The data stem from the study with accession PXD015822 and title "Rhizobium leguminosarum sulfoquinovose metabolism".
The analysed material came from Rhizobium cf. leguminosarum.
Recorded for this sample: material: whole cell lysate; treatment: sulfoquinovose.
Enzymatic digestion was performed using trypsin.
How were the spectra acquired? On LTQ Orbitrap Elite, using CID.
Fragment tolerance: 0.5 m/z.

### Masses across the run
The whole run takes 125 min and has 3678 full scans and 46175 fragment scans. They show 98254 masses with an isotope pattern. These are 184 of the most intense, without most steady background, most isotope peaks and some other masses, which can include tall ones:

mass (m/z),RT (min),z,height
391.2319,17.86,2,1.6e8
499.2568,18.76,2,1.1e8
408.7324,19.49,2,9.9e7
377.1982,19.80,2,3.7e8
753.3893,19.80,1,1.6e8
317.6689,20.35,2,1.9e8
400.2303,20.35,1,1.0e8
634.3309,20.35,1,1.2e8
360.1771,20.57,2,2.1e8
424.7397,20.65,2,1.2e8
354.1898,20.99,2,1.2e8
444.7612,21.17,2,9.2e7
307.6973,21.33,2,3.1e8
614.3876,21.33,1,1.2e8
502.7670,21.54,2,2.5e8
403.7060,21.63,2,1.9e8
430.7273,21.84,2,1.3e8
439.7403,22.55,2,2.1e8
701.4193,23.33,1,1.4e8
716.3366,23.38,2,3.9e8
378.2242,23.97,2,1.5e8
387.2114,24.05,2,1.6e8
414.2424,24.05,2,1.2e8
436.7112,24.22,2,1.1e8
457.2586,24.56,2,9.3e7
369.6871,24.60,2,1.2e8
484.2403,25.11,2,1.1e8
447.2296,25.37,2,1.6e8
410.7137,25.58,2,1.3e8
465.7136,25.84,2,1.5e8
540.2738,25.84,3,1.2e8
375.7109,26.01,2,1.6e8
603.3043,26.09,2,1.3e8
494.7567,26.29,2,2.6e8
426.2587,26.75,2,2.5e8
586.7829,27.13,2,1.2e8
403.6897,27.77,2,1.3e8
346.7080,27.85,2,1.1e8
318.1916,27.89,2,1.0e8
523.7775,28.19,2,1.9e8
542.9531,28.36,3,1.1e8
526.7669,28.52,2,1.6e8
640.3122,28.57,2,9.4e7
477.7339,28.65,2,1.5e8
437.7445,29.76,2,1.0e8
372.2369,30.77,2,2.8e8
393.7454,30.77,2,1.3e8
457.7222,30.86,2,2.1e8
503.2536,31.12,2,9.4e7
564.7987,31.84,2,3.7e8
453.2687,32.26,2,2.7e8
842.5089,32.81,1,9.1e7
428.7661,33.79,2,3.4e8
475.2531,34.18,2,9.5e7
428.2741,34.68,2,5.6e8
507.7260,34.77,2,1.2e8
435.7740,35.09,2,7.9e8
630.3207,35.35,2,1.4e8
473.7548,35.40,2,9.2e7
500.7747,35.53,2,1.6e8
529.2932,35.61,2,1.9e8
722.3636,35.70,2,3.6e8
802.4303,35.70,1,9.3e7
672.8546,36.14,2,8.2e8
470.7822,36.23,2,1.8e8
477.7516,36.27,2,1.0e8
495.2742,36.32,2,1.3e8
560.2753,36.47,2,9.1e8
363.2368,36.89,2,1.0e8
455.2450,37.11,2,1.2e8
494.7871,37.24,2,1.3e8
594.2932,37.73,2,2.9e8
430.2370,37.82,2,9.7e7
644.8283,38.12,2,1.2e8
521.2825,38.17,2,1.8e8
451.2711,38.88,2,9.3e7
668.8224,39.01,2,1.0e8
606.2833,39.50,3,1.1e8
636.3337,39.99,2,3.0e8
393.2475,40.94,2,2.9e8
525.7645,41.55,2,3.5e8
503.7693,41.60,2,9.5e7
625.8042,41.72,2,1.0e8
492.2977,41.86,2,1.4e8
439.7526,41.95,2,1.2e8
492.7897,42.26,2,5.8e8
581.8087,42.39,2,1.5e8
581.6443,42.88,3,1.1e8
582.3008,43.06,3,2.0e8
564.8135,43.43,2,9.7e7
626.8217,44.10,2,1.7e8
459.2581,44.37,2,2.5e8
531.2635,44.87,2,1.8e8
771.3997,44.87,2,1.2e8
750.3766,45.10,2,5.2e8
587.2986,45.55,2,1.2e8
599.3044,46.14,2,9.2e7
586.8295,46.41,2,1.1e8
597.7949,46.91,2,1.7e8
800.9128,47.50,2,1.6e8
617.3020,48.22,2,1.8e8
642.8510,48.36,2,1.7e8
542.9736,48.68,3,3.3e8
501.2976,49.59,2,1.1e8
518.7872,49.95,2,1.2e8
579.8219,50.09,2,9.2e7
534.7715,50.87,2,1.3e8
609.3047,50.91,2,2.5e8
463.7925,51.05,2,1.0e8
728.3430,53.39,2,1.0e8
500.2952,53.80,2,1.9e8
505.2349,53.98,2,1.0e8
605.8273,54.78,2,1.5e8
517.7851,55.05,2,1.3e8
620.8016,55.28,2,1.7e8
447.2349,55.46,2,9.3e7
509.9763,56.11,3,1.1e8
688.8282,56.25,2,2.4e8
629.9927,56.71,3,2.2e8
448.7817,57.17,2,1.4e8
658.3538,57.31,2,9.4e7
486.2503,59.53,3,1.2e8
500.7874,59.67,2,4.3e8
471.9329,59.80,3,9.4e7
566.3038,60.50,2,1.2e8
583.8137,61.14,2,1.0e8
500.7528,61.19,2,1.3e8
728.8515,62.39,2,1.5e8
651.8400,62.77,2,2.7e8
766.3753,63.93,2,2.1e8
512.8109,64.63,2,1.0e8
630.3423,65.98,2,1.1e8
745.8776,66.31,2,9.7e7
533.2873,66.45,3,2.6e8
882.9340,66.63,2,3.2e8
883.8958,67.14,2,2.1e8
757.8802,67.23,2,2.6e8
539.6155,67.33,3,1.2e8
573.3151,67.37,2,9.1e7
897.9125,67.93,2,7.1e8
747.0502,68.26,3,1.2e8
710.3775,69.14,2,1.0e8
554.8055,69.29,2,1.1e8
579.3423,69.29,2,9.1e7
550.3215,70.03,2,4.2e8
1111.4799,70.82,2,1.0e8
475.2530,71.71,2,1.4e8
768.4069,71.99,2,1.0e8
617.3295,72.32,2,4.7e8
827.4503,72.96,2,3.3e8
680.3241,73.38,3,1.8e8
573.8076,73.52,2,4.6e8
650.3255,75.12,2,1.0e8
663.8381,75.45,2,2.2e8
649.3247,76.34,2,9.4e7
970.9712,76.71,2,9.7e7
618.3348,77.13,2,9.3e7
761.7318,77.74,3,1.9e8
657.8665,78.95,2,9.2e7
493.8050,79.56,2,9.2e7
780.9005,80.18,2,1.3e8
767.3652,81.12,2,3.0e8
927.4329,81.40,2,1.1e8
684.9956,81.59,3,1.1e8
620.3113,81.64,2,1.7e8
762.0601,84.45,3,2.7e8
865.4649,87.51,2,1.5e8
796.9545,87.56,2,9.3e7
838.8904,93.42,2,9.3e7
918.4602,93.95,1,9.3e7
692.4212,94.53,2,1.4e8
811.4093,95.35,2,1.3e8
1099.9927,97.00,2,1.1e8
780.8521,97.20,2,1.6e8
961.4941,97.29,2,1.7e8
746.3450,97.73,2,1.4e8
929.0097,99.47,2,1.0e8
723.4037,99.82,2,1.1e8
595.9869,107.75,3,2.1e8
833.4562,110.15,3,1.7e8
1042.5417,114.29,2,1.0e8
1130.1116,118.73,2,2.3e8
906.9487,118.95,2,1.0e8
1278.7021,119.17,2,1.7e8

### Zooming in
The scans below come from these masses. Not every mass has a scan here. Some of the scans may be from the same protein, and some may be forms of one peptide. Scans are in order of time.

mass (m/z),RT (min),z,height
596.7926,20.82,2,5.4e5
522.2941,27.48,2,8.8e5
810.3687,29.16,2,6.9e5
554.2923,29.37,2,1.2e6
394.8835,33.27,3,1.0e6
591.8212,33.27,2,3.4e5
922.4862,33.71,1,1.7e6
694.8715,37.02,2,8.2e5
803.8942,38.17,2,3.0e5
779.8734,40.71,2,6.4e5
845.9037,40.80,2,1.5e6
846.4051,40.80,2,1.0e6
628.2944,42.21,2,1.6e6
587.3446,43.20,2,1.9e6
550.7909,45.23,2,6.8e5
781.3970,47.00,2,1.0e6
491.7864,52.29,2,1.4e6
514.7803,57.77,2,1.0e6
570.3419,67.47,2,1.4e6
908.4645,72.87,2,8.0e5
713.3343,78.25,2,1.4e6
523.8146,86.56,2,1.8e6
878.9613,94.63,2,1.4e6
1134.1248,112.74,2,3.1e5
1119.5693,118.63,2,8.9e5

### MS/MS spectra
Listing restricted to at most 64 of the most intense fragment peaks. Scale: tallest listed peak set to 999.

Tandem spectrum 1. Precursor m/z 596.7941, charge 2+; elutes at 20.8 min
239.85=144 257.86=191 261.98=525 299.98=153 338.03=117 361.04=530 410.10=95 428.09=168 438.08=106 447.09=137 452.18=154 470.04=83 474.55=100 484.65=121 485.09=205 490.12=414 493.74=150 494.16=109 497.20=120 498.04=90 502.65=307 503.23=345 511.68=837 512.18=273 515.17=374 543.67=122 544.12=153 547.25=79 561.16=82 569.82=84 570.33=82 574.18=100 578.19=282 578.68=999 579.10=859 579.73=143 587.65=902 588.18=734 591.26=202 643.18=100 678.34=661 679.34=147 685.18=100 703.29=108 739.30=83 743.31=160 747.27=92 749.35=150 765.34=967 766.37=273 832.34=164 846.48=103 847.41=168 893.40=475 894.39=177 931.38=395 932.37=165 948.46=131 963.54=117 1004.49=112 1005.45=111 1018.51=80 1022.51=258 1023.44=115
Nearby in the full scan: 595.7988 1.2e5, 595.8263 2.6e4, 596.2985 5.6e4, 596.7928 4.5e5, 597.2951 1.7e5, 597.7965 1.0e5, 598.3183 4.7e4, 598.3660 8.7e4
Assigned peaks:
y2 +SR	261.98
y3 +V	361.04
y4 +E	490.12
y5 +T	591.26
y6 +S	678.34
y7 +S	765.34
y8 +Q	893.40
y9 +E	1022.51
y9^2	511.68
b3 +GIE	299.98
b4 +Q	428.09
b5 +S	515.17
b7 +ST	703.29
b8 +E	832.34
b9 +V	931.38
b10 +S	1018.51
y7-H2O	747.27
b4-H2O	410.10
b5-H2O	497.20
b7-H2O	685.18
y5-NH3 or a6	574.18
prec-H2O^2	587.65
y6 isotope	679.34
y7 isotope	766.37
y8 isotope	894.39
b9 isotope	932.37
y9 isotope	1023.44
Match: GIEQSSTEVSR - 0.99

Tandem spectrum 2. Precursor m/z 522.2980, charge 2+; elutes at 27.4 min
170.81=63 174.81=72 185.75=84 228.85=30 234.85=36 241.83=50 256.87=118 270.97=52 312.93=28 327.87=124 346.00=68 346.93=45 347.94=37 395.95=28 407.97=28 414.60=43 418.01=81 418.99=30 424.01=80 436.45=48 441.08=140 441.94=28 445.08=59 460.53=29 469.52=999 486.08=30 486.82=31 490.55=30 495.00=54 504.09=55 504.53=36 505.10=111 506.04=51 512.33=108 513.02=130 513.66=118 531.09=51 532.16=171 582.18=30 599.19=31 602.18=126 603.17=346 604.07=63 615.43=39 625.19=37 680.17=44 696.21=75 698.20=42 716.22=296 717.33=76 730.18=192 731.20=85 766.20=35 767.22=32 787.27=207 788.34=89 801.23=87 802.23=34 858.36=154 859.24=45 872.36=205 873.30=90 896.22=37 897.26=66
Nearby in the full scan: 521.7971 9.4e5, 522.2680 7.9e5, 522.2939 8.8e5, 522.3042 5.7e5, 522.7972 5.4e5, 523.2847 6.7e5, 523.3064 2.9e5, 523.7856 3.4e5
Assigned peaks:
y3 +AQK	346.00
y4 +V	445.08
y5 +S	532.16
y6 +A	603.17
y7 +L	716.22
y8 +A	787.27
y9 +A	858.36
b3 +NAA	256.87
b4 +A	327.87
b5 +L	441.08
b7 +AS	599.19
b8 +V	698.20
b10 +AQ	897.26
b5-NH3	424.01
b6-NH3	495.00
b7-NH3	582.18
b8-H2O	680.17
prec-H2O^2	513.02
b5 isotope	441.94
y6 isotope	604.07
y7 isotope	717.33
y8 isotope	788.34
y9 isotope	859.24
Match: NAAALASVAQK - 0.90

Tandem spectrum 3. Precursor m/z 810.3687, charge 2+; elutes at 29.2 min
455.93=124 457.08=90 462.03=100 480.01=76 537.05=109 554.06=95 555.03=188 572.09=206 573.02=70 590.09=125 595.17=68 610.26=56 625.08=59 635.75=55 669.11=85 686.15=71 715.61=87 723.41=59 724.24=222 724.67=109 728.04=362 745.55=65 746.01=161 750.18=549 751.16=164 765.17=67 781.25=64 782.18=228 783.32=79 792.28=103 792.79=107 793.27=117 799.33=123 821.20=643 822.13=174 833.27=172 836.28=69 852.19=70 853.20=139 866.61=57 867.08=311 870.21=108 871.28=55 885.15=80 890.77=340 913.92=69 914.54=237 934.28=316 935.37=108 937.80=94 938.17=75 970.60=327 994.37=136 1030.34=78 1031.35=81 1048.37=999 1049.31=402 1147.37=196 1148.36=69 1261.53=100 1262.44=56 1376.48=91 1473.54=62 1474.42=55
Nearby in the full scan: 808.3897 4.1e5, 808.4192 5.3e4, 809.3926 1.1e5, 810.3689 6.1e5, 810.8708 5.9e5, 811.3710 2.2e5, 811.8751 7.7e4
Assigned peaks:
y4	462.03
y5 +Q	590.09
y6 +C[+57.0215]	750.18
y7 +A	821.20
y8 +L	934.28
y9 +N	1048.37
y10 +V	1147.37
y11 +N	1261.53
y12 +D	1376.48
y13^2 +A	724.24
b6	572.09
b7 +N	686.15
b8 +L	799.33
b9 +A	870.21
b14	1473.54
y9-NH3	1031.35
b5-NH3	455.93
b6-H2O	554.06
b6-NH3	555.03
b7-NH3	669.11
b8-H2O	781.25
b8-NH3	782.18
b9-H2O	852.19
b9-NH3	853.20
b6 isotope	573.02
y6 isotope	751.16
b8-NH3 isotope	783.32
y7 isotope	822.13
b9 isotope	871.28
y8 isotope	935.37
y9 isotope	1049.31
y10 isotope	1148.36
y11 isotope	1262.44
b14 isotope	1474.42
Match: TAADNVNLAC[+57.0215]QDAEK - 0.99

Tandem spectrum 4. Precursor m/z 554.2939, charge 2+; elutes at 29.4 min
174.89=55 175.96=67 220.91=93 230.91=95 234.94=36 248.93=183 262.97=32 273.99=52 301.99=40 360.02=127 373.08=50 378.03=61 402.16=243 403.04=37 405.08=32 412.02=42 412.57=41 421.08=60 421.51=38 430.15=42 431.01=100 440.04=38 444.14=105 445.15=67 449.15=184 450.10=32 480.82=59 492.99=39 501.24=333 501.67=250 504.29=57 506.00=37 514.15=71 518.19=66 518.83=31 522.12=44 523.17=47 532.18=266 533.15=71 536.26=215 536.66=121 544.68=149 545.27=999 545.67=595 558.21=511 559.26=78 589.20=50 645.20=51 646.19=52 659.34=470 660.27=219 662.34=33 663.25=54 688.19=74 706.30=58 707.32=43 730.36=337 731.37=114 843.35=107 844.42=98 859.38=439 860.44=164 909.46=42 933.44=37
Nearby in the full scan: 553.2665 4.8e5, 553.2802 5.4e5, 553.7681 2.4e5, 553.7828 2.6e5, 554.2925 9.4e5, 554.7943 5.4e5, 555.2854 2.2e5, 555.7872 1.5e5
Assigned peaks:
y2 +VR	273.99
y4 +AG	402.16
y5 +V	501.24
y7 +TQ	730.36
y8 +E	859.38
y8^2	430.15
b2 +TF	248.93
b3 +E	378.03
b6 +TQV	706.30
b9 +AGV	933.44
b2-H2O	230.91
b3-H2O	360.02
b5-H2O	589.20
b6-H2O	688.19
prec-H2O^2	545.27
y4 isotope	403.04
y7 isotope	731.37
y8 isotope	860.44
Match: TFETQVAGVR - 0.55 / other - 0.45

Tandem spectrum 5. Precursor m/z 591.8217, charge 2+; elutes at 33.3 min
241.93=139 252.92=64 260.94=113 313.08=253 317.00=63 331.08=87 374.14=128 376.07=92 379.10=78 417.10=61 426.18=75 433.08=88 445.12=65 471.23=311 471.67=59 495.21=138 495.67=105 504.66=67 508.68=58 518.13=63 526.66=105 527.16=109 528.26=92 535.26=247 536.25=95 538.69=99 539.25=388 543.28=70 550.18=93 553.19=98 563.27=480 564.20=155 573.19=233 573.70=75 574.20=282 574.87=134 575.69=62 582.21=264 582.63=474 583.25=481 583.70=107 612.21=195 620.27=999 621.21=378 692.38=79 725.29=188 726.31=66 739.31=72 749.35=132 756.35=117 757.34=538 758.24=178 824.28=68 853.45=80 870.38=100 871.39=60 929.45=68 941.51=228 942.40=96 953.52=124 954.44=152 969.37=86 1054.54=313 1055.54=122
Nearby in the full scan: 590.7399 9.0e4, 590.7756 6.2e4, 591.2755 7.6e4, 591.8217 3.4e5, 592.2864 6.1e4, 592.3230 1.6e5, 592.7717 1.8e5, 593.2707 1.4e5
Assigned peaks:
y4	376.07
y6 +PF	620.27
y7 +H	757.34
y7^2	379.10
y8 +L	870.38
y9 +A	941.51
y9^2	471.23
b3 +LQA	313.08
b4 +L	426.18
b5 +H	563.27
y7-H2O	739.31
y10^2 or a5	535.26
prec-H2O^2	583.25
b5 isotope	564.20
y6 isotope	621.21
y7 isotope	758.24
y8 isotope	871.39
y9 isotope	942.40
Match: LQALHPFGSGR - 0.99

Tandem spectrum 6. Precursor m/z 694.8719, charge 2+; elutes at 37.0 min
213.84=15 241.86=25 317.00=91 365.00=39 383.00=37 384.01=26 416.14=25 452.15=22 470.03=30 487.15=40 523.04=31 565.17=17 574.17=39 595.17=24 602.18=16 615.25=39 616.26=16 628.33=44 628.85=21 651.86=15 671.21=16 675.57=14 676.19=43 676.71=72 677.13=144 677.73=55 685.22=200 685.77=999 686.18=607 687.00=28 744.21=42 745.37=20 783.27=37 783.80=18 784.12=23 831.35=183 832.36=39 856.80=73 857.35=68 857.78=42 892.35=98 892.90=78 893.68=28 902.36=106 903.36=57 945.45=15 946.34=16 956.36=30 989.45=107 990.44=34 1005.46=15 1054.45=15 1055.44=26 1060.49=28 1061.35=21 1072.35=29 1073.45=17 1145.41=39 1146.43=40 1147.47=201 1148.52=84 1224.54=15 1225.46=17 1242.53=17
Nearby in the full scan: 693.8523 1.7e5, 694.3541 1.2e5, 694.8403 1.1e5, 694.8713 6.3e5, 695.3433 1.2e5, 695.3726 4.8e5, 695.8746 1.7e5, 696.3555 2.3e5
Assigned peaks:
y3 +GLK	317.00
y4 +V	416.14
y6 +QA	615.25
y7 +E	744.21
y8 +S	831.35
y10 +SA	989.45
y11 +A	1060.49
y12 +S	1147.47
y12^2	574.17
b11	1072.35
b4-NH3	383.00
b5-NH3	470.03
b7-NH3	628.33
b10-NH3	956.36
b11-H2O	1054.45
b11-NH3	1055.44
b13-H2O	1224.54
b13-NH3	1225.46
y9 or b9	902.36
prec-H2O^2	685.77
y6 isotope	616.26
y7 isotope	745.37
y8 isotope	832.36
y10 isotope	990.44
y11 isotope	1061.35
b11 isotope	1073.45
y12 isotope	1148.52
Match: QISASASEQAVGLK - 0.99

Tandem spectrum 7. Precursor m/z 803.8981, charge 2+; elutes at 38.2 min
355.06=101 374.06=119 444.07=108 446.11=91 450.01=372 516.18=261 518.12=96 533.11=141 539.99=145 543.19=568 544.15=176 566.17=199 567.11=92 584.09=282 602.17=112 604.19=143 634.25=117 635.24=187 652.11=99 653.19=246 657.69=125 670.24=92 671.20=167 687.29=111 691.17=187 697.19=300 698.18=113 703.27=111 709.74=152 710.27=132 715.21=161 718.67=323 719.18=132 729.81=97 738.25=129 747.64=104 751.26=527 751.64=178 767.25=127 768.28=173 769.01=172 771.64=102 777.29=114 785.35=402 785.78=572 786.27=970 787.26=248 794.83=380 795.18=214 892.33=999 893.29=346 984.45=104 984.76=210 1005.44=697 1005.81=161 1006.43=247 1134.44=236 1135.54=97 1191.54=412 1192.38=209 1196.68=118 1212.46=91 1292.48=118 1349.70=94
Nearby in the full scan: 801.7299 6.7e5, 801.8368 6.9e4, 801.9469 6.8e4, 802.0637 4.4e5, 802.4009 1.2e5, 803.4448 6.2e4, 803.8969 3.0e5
Assigned peaks:
y4	446.11
y5 +S	533.11
y6 +A	604.19
y7 +S	691.17
y9 +SN	892.33
y10 +I	1005.44
y11 +E	1134.44
y12 +G	1191.54
y13 +T	1292.48
y14 +G	1349.70
y15^2 +S	718.67
b7	602.17
b8 +I	715.21
y5-NH3	516.18
b7-H2O	584.09
b8-H2O	697.19
a8	687.29
prec-H2O^2	794.83
b8-H2O isotope	698.18
y9 isotope	893.29
y11 isotope	1135.54
y12 isotope	1192.38
Match: IGSGTGEISNSASDLAK - 0.99

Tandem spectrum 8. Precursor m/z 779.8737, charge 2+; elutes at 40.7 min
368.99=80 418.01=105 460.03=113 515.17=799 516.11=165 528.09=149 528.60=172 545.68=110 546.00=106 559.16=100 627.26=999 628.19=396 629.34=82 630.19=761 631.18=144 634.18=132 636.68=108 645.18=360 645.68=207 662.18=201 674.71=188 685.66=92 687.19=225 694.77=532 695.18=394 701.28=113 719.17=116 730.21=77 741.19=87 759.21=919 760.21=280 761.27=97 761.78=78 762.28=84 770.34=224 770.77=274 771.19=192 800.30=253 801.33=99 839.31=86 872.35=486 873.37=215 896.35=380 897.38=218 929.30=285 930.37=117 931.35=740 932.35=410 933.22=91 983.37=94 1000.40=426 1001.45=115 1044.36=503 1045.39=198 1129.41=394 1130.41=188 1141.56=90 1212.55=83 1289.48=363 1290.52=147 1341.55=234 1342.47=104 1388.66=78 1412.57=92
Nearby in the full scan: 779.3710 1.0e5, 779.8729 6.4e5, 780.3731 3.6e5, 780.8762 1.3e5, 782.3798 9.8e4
Assigned peaks:
y4	418.01
y5 +P	515.17
y6 +D	630.19
y7 +E	759.21
y8 +I	872.35
y9 +Q	1000.40
y10 +E	1129.41
y11 +C[+57.0215]	1289.48
y11^2	645.18
y12 +V	1388.66
y12^2	694.77
y13^2 +A	730.21
b5	559.16
b6 +Q	687.19
b7 +I	800.30
b8 +E	929.30
b9 +D	1044.36
b10 +P	1141.56
b11 +A	1212.55
b12 +E	1341.55
b13 +A	1412.57
y7-H2O	741.19
y9-NH3	983.37
prec-H2O^2	770.77
y5 isotope	516.11
y6 isotope	631.18
y7 isotope	760.21
b7 isotope	801.33
y8 isotope	873.37
b8 isotope	930.37
y9 isotope	1001.45
b9 isotope	1045.39
y10 isotope	1130.41
y11 isotope	1290.52
b12 isotope	1342.47
Match: VAVC[+57.0215]EQIEDPAEAK - 0.99

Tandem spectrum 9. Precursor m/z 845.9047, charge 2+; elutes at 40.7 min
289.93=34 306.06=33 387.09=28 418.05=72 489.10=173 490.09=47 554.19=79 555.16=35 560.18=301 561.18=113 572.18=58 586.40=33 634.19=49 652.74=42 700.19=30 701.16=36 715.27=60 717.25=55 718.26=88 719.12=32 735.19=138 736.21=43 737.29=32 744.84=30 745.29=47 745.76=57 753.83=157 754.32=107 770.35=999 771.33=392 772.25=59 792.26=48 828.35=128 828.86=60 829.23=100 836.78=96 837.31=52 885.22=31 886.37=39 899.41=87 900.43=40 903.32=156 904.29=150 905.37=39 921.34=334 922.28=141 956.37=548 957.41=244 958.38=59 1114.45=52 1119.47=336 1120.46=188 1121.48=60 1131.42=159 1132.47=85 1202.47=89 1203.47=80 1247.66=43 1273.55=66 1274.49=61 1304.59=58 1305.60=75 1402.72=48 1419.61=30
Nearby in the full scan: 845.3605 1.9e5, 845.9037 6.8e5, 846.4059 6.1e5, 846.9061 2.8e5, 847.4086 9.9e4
Assigned peaks:
y2 +DR	289.93
y3 +Q	418.05
y4 +A	489.10
y5 +A	560.18
y7 +PI	770.35
y8 +E	899.41
y9 +G	956.37
y10 +Y	1119.47
y11 +Q	1247.66
y12 +G	1304.59
y12^2	652.74
y13 +D	1419.61
y14^2 +S	753.83
b4	387.09
b6 +GQ	572.18
b7 +Y	735.19
b8 +G	792.26
b9 +E	921.34
b11 +PI	1131.42
b12 +A	1202.47
b13 +A	1273.55
b6-H2O	554.19
b7-H2O	717.25
b7-NH3	718.26
b9-H2O	903.32
b11-NH3	1114.45
prec-H2O^2	836.78
y4 isotope	490.09
y5 isotope	561.18
b7-NH3 isotope	719.12
b7 isotope	736.21
y7 isotope	771.33
y8 isotope	900.43
b9 isotope	922.28
y9 isotope	957.41
y10 isotope	1120.46
b11 isotope	1132.47
b12 isotope	1203.47
b13 isotope	1274.49
Match: ALSDGQYGEPIAAQDR - 0.99

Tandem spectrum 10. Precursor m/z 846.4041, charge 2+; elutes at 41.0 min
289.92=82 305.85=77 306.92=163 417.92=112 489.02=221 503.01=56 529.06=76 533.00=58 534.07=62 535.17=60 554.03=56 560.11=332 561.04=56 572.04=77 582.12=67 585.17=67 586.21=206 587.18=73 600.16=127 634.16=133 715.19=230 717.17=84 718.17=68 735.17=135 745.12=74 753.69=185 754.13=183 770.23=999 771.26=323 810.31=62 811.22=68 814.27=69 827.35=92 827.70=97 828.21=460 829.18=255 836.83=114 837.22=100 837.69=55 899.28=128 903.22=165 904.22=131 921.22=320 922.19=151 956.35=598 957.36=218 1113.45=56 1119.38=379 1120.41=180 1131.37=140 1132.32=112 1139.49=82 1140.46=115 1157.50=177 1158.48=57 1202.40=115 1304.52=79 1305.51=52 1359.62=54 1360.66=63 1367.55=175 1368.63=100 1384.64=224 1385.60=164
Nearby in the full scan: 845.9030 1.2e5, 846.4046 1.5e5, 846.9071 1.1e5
Assigned peaks:
y2 +DR	289.92
y3 +Q	417.92
y4 +A	489.02
y5 +A	560.11
y7 +PI	770.23
y8 +E	899.28
y9 +G	956.35
y10 +Y	1119.38
y12 +GQ	1304.52
y14^2 +SD	753.69
y15^2 +L	810.31
b6	572.04
b7 +Y	735.17
b9 +GE	921.22
b11 +PI	1131.37
b12 +A	1202.40
b6-H2O	554.03
b7-H2O	717.17
b9-H2O	903.22
b11-H2O	1113.45
prec-H2O^2	836.83
y5 isotope	561.04
y7 isotope	771.26
b9 isotope	922.19
y9 isotope	957.36
y10 isotope	1120.41
b11 isotope	1132.32
y12 isotope	1305.51
Match: ALSDGQYGEPIAAQDR at M+1 - 0.99

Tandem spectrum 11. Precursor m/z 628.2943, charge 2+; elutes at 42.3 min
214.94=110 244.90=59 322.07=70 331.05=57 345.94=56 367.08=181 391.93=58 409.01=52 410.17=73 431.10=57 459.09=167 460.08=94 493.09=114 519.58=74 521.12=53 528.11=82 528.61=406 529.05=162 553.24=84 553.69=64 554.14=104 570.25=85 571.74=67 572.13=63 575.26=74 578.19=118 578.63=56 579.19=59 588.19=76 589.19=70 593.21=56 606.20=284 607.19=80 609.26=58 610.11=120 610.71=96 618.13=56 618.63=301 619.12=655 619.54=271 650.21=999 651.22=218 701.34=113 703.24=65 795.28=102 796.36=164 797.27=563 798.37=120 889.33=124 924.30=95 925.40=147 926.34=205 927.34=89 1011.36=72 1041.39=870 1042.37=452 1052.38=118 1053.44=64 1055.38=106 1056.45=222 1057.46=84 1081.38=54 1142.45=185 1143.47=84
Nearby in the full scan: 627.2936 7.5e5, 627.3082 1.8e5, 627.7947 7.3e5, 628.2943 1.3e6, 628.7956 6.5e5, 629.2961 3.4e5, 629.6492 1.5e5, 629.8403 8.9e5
Assigned peaks:
y3 +YGK	367.08
y5 +GE	553.24
y6 +P	650.21
y7 +F	797.27
y8 +E	926.34
y9 +D	1041.39
y9^2	521.12
y10 +T	1142.45
y10^2	571.74
b2 +IT	214.94
b4 +DE	459.09
b5 +F	606.20
b6 +P	703.24
b8 +GE	889.33
b9 +Y	1052.38
b5-H2O	588.19
a4	431.10
a5	578.19
a10	1081.38
prec-H2O^2	619.12
b5 isotope	607.19
y6 isotope	651.22
y7 isotope	798.37
y8 isotope	927.34
y9 isotope	1042.37
b9 isotope	1053.44
y10 isotope	1143.47
Match: ITDEFPGEYGK - 0.99

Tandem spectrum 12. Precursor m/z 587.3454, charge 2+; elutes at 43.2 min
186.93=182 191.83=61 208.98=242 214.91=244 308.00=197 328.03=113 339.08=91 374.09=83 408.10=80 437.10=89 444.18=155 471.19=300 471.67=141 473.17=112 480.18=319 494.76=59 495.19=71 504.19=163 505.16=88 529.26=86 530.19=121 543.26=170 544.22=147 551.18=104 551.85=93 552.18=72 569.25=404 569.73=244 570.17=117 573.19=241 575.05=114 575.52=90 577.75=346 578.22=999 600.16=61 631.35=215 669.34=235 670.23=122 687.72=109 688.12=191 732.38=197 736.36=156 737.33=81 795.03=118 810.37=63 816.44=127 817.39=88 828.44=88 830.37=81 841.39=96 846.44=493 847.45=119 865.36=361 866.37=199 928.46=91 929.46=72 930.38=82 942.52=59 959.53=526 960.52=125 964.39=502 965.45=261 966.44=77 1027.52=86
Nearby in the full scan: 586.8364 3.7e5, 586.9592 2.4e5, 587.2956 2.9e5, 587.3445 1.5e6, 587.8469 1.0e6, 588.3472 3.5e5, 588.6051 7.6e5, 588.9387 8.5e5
Assigned peaks:
y3 +QVK	374.09
y4 +V	473.17
y6 +SA	631.35
y7 +T	732.38
y8 +N	846.44
y9 +I	959.53
y9^2	480.18
b5	543.26
b9	928.46
b10 +V	1027.52
y8-H2O	828.44
y9-NH3	942.52
prec-H2O^2	578.22
y8 isotope	847.45
y9 isotope	960.52
Match: TLINTSAVQVK - 0.99

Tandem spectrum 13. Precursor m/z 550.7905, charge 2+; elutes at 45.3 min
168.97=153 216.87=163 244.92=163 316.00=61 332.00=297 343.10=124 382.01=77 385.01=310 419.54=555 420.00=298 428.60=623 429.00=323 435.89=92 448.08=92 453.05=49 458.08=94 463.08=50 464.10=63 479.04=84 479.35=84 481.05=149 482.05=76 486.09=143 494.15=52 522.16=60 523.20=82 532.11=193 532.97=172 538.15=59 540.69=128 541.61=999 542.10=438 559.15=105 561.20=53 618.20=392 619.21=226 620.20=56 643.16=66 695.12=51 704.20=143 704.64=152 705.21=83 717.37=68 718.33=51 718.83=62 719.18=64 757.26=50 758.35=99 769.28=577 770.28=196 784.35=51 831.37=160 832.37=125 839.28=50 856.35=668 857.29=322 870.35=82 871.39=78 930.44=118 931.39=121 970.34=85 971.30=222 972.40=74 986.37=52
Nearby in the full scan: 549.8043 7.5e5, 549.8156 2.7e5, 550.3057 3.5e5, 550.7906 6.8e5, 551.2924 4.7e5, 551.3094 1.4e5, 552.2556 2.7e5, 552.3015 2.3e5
Assigned peaks:
y3 +PAR	343.10
y4 +D	458.08
y5 +T	559.15
y7 +PL	769.28
y7^2	385.01
y8 +S	856.35
y8^2	428.60
y9^2 +M	494.15
b2 +LM	244.92
b3 +S	332.00
b4 +P	429.00
b6 +LT	643.16
b7 +D	758.35
y8-NH3	839.28
y9-NH3	970.34
a2	216.87
prec-H2O^2	541.61
y7 isotope	770.28
y8 isotope	857.29
Match: LMSPLTDPAR - 0.99

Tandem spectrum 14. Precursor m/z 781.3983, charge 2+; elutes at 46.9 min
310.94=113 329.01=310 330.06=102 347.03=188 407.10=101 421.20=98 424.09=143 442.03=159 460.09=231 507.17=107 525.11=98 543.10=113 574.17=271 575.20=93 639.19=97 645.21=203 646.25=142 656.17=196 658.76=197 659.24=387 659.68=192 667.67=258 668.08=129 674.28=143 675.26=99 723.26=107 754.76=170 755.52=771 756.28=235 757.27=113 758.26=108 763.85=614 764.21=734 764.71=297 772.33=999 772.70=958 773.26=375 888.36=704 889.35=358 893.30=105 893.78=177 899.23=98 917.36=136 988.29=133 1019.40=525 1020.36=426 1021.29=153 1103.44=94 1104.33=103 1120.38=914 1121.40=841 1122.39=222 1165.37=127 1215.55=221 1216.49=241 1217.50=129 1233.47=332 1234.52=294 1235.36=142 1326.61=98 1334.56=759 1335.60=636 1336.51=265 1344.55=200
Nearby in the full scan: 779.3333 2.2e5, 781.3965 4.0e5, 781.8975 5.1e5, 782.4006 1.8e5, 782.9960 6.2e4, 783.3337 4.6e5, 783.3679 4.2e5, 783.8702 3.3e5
Assigned peaks:
y3 +EAK	347.03
y4 +L	460.09
y5 +N	574.17
y6 +A	645.21
y7 +Q	773.26
y8 +D	888.36
y9 +M	1019.40
y10 +T	1120.38
y11 +L	1233.47
y12 +T	1334.56
y12^2	667.67
b3 +VQT	329.01
b4 +L	442.03
b5 +T	543.10
b6 +M	674.28
b8 +DQ	917.36
b9 +A	988.29
b11 +NL	1215.55
b12 +E	1344.55
y11-NH3	1216.49
b3-H2O	310.94
b4-H2O	424.09
b5-H2O	525.11
b6-H2O	656.17
b8-H2O	899.23
prec-H2O^2	772.33
y5 isotope	575.20
y8 isotope	889.35
y9 isotope	1020.36
y11-NH3 isotope	1217.50
y11 isotope	1234.52
y12 isotope	1335.60
Match: VQTLTMDQANLEAK - 0.99

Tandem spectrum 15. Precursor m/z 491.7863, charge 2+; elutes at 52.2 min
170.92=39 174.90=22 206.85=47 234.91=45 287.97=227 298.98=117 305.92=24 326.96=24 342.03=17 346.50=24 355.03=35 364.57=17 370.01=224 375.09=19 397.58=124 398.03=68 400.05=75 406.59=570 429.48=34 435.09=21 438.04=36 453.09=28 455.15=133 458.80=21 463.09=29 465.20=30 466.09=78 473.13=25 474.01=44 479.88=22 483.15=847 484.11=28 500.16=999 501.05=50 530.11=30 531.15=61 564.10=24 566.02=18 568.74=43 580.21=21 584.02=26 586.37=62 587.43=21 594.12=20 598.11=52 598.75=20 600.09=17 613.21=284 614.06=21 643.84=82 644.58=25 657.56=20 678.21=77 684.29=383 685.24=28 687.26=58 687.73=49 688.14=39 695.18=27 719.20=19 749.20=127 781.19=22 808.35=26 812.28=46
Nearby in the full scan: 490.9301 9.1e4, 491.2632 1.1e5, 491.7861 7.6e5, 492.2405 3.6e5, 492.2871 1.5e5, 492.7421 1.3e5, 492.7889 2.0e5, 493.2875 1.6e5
Assigned peaks:
y1 +R	174.90
y2 +I	287.97
y4 +PD	500.16
y5 +L	613.21
y6 +A	684.29
y7 +Q	812.28
y7^2	406.59
b2 +GL	170.92
b3 +Q	298.98
b4 +A	370.01
b6 +LP	580.21
b7 +D	695.18
b8 +I	808.35
y7-H2O^2	397.58
b5-H2O	465.20
b5-NH3	466.09
b7-NH3	678.21
a5	455.15
y4 isotope	501.05
y5 isotope	614.06
y6 isotope	685.24
Match: GLQALPDIR - 0.99

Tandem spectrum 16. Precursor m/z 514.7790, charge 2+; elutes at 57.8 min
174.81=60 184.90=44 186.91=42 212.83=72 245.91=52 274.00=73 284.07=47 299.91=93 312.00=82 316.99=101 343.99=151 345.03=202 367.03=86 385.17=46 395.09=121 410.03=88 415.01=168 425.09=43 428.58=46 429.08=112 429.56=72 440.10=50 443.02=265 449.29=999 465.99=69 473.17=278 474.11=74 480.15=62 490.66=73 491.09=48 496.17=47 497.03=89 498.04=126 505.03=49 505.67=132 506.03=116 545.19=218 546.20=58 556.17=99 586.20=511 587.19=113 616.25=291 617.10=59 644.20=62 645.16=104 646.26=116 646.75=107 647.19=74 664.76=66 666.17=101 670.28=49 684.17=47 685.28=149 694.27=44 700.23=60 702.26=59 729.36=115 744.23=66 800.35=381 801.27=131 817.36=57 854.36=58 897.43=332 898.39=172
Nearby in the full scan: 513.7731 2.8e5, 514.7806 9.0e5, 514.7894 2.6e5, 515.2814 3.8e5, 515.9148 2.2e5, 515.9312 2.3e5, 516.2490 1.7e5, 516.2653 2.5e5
Assigned peaks:
y2 +VR	274.00
y3 +A	345.03
y4 +Q	473.17
y5 +L	586.20
y6 +V	685.28
y7 +D	800.35
y8 +P	897.43
y8^2	449.29
b3 +MPD	343.99
b4 +V	443.02
b5 +L	556.17
b6 +Q	684.17
b8 +AV	854.36
b4-H2O	425.09
b6-H2O	666.17
prec-H2O^2	505.67
y4 isotope	474.11
y5 isotope	587.19
y7 isotope	801.27
y8 isotope	898.39
Match: MPDVLQAVR - 0.99

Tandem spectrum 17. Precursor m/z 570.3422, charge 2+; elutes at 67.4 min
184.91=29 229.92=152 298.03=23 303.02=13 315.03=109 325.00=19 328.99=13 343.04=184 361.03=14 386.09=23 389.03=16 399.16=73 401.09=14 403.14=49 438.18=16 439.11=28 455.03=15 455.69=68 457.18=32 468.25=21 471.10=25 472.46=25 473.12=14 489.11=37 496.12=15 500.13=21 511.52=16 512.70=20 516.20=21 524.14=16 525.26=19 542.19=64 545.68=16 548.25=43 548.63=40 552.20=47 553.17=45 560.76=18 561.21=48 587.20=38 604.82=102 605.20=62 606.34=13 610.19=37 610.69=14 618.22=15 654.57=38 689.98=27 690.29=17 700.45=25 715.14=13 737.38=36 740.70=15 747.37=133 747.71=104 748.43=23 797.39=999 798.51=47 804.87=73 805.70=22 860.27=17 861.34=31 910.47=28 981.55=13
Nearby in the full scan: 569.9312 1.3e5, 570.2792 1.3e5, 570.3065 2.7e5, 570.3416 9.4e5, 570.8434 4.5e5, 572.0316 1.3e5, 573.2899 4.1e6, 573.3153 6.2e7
Assigned peaks:
y3 +EVR	403.14
y4 +I	516.20
y5 +A	587.20
y6 +I	700.45
y7 +P	797.39
y7^2	399.16
y8 +L	910.47
y8^2	455.69
b3 +TGA	229.92
b4 +L	343.04
b6 +PI	553.17
b8 +AI	737.38
y3-NH3	386.09
a4	315.03
prec-H2O^2	561.21
y7 isotope	798.51
Match: TGALPIAIEVR - 0.99

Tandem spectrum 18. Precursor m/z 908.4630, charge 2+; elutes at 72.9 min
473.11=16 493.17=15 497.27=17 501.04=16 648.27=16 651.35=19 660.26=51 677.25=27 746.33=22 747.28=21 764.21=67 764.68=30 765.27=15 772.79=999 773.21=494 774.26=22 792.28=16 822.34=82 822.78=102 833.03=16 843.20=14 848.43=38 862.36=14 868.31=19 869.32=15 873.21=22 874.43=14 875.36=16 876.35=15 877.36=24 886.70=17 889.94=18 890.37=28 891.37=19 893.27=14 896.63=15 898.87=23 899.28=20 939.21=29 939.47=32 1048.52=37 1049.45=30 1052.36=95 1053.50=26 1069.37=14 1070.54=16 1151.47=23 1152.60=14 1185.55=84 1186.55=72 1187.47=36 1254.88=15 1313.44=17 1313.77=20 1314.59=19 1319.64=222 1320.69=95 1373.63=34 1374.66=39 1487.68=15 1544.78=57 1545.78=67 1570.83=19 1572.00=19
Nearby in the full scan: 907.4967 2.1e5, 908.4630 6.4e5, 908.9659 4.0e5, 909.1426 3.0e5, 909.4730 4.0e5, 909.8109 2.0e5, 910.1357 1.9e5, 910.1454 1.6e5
Assigned peaks:
y7	677.25
y9 +FD	939.47
y10 +L	1052.36
y11 +V	1151.47
y13 +PA	1319.64
y15 +PQ	1544.78
y15^2	772.79
y16^2 +V	822.78
b9	877.36
b8-H2O	746.33
y10 isotope	1053.50
y11 isotope	1152.60
y13 isotope	1320.69
y15 isotope	1545.78
Match: TAVPQPAVLFDSASAEGR - 0.90

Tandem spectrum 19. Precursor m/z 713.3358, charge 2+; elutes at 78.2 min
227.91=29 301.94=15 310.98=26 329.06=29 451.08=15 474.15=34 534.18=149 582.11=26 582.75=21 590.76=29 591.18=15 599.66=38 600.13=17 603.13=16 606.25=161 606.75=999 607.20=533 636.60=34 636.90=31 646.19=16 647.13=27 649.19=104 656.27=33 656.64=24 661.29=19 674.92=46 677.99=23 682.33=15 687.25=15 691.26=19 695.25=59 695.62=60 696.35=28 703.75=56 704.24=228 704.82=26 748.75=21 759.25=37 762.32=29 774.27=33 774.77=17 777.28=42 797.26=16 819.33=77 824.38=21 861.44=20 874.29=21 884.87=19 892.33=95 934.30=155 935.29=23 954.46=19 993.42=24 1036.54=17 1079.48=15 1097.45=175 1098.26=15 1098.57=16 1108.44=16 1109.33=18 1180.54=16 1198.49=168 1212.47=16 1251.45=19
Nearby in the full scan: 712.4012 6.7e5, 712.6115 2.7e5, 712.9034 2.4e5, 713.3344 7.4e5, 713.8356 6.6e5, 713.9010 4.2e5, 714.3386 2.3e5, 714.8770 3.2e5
Assigned peaks:
y4	534.18
y5 +D	649.19
y6 +L	762.32
y7 +G	819.33
y8 +D	934.30
y9 +Y	1097.45
y10 +T	1198.49
y10^2	599.66
y11^2 +L	656.27
b3 +NLT	329.06
b5 +YD	607.20
b7 +GL	777.28
b8 +D	892.33
b11 +PFD	1251.45
b3-H2O	310.98
b4-H2O	474.15
b6-NH3	647.13
b7-H2O	759.25
b8-H2O	874.29
prec-H2O^2	704.24
y8 isotope	935.29
y9 isotope	1098.26
Match: NLTYDGLDPFDR - 0.99

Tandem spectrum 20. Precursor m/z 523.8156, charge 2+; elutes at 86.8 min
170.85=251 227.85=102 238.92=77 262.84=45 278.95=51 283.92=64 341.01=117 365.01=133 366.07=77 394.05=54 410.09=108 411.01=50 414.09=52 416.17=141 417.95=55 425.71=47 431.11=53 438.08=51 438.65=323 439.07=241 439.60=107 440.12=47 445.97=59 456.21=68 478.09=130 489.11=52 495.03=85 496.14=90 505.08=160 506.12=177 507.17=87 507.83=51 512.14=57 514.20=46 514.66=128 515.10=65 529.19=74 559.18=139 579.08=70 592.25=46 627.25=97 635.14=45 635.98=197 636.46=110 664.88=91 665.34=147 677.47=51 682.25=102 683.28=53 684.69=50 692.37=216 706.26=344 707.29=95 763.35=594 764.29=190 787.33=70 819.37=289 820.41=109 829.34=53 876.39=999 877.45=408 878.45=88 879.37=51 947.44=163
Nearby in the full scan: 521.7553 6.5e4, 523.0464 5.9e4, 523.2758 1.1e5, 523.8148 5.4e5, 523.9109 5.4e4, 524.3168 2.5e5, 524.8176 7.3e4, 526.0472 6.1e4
Assigned peaks:
y3 +FAK	365.01
y4 +L	478.09
y6 +DL	706.26
y7 +G	763.35
y8 +L	876.39
y8^2	438.65
y9 +A	947.44
b2 +VA	170.85
b3 +L	283.92
b4 +G	341.01
b5 +D	456.21
b7 +LL	682.25
b8 +F	829.34
b5-H2O	438.08
prec-H2O^2	514.66
b7 isotope	683.28
y6 isotope	707.29
y7 isotope	764.29
y8 isotope	877.45
Match: VALGDLLFAK - 0.99

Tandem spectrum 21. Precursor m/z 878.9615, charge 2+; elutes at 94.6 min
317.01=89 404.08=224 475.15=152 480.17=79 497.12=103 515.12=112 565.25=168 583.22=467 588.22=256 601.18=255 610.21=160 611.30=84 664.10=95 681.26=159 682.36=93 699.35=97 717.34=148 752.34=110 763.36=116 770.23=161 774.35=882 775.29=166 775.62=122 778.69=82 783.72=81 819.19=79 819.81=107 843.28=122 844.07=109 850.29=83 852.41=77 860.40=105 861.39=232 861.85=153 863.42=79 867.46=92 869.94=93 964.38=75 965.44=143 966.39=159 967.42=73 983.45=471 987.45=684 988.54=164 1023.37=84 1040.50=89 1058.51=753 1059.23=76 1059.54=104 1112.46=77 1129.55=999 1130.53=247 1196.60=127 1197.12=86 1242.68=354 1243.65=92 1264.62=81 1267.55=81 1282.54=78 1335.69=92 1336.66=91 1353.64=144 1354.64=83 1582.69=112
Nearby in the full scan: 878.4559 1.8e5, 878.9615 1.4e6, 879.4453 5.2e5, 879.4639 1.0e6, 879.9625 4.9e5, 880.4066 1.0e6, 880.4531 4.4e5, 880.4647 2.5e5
Assigned peaks:
y3 +AAR	317.01
y4 +S	404.08
y5 +A	475.15
y6 +L	588.22
y7 +E	717.34
y8 +G	774.35
y10 +NV	987.45
y11 +A	1058.51
y12 +A	1129.55
y12^2	565.25
y13 +I	1242.68
b5	515.12
b7 +IA	699.35
b8 +A	770.23
b10 +NV	983.45
b11 +G	1040.50
b13 +EL	1282.54
b14 +A	1353.64
b17 +SAA	1582.69
y12-NH3	1112.46
b5-H2O	497.12
b6-H2O	610.21
b7-H2O	681.26
b8-H2O	752.34
b10-H2O	965.44
b10-NH3	966.39
b11-NH3	1023.37
b13-H2O	1264.62
b14-H2O	1335.69
prec-H2O^2	869.94
y8 isotope	775.29
b10-NH3 isotope	967.42
y10 isotope	988.54
y12 isotope	1130.53
y13 isotope	1243.65
Match: SIANEIAANVGELASAAR - 0.99

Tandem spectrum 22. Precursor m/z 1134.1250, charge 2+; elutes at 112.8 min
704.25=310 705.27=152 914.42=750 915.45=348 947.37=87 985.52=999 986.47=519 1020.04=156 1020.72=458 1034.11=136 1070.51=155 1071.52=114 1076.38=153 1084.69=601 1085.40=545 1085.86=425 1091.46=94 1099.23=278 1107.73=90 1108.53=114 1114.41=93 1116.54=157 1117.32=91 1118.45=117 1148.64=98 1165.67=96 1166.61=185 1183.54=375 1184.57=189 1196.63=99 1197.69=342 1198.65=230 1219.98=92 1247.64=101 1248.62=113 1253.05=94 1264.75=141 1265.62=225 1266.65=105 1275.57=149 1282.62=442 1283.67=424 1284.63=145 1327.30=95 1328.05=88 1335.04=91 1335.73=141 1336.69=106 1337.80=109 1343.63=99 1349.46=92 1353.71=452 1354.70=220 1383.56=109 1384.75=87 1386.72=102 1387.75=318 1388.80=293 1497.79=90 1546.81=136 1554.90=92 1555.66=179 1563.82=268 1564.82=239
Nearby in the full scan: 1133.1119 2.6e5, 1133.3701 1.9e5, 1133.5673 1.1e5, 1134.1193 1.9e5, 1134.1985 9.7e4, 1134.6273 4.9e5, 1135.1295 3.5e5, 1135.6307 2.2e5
Assigned peaks:
y6	704.25
y8 +PI	914.42
y9 +A	985.52
y11 +IV	1197.69
y13 +NW	1497.79
y14 +G	1554.90
y19^2	1034.11
b10	1070.51
b11 +I	1183.54
b12 +V	1282.62
b13 +A	1353.71
b15 +PI	1563.82
b11-H2O	1165.67
b11-NH3	1166.61
b12-NH3	1265.62
b13-H2O	1335.73
b15-NH3	1546.81
y10 or y20^2	1084.69
y6 isotope	705.27
y8 isotope	915.45
y9 isotope	986.47
b10 isotope	1071.52
b11 isotope	1184.57
y11 isotope	1198.65
b12-NH3 isotope	1266.65
b12 isotope	1283.67
b13 isotope	1354.70
b15 isotope	1564.82
Match: VTLLSQAGNWIVAPIPDLMTK - 0.90

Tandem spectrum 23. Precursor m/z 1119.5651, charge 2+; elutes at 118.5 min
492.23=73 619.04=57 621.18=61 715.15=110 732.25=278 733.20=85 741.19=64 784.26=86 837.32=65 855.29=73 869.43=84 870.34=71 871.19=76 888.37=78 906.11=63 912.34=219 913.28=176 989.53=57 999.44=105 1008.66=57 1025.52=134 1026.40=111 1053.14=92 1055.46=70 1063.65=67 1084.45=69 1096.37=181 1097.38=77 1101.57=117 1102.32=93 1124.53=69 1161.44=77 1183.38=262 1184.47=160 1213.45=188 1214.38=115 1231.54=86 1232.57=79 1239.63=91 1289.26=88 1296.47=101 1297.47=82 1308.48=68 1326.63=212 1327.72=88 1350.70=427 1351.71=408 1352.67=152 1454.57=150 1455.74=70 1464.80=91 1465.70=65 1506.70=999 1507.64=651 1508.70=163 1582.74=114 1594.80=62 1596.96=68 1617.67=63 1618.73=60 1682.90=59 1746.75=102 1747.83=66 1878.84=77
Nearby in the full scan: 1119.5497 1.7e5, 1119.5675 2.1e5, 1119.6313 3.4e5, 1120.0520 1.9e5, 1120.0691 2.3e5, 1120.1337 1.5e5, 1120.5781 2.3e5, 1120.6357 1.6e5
Assigned peaks:
y4	492.23
y5 +E	621.18
y7 +AY	855.29
y9 +SG	999.44
y11 +VD	1213.45
y14 +QQI	1582.74
b10	1025.52
b11 +V	1124.53
b12 +D	1239.63
b16	1617.67
b17 +E	1746.75
y7-H2O	837.32
y10-H2O	1096.37
y20-H2O^2	1053.14
y6 or b8	784.26
y8 or b9	912.34
y12 or b13	1326.63
y13 or b15	1454.57
b10 isotope	1026.40
y11 isotope	1214.38
b16 isotope	1618.73
b17 isotope	1747.83
Match: DSVVAALQQIVDSGAYETIMK - 0.99

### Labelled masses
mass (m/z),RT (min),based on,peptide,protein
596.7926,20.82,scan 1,GIEQSSTEVSR,Chemotaxis protein (A0A179C017)
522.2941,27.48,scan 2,NAAALASVAQK,Chemotaxis protein (A0A179C017)
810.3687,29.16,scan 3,TAADNVNLAC[+57.0215]QDAEK,Chemotaxis protein (A0A179C017)
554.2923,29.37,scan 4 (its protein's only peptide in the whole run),TFETQVAGVR (uncertain),"5-oxoprolinase (A0A7M3DV90), if the peptide is right (rests on one peptide)"
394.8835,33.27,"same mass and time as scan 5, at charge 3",LQALHPFGSGR,Chemotaxis protein (A0A179C017)
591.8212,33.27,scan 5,LQALHPFGSGR,Chemotaxis protein (A0A179C017)
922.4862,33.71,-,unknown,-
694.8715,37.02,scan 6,QISASASEQAVGLK,Chemotaxis protein (A0A179C017)
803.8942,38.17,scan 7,IGSGTGEISNSASDLAK,Chemotaxis protein (A0A179C017)
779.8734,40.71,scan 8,VAVC[+57.0215]EQIEDPAEAK,mutS
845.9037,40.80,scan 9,ALSDGQYGEPIAAQDR,Chemotaxis protein (A0A179C017)
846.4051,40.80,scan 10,ALSDGQYGEPIAAQDR at M+1,Chemotaxis protein (A0A179C017)
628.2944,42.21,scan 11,ITDEFPGEYGK,Chemotaxis protein (A0A179C017)
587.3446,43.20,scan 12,TLINTSAVQVK,a variant or close relative of Chemotaxis protein (A0A179C017)
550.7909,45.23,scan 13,LMSPLTDPAR,mutS
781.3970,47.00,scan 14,VQTLTMDQANLEAK,Chemotaxis protein (A0A179C017)
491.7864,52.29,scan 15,GLQALPDIR,ABC transporter substrate-binding protein (A0A7Y2RA46)
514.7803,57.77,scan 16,MPDVLQAVR,ABC transporter substrate-binding protein (A0A7Y2RA46)
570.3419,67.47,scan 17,TGALPIAIEVR,irr
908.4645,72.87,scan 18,TAVPQPAVLFDSASAEGR,mutS
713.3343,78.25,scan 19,NLTYDGLDPFDR,Chemotaxis protein (A0A179C017)
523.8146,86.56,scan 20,VALGDLLFAK,irr
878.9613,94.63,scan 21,SIANEIAANVGELASAAR,Chemotaxis protein (A0A179C017)
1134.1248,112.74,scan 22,VTLLSQAGNWIVAPIPDLMTK,Chemotaxis protein (A0A179C017)
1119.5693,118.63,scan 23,DSVVAALQQIVDSGAYETIMK,ABC transporter substrate-binding protein (A0A7Y2RA46)

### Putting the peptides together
- Scans 1, 2, 3, 5, 6, 7, 9, 10, 11, 12, 14, 19, 21 and 22: 13 peptides of Chemotaxis protein (A4U53_11125, A0A179C017, Rhizobium leguminosarum) or of its close relatives.
- Scans 8, 13 and 18: 3 peptides of DNA mismatch repair protein MutS (mutS, A0A7M3DNI9, Rhizobium leguminosarum). These scans cover residues 106-119, 224-241 and 339-348 of its 908 residues.
- Scans 15, 16 and 23: 3 peptides of ABC transporter substrate-binding protein (HLI17_27705, A0A7Y2RA46, Rhizobium laguerreae). These scans cover residues 205-213, 240-248 and 267-287 of its 310 residues.
- Scans 17 and 20: 2 peptides of Ferric uptake regulation protein (irr, Q8KLU1, Rhizobium leguminosarum). These scans cover residues 2-12 and 25-34 of its 139 residues.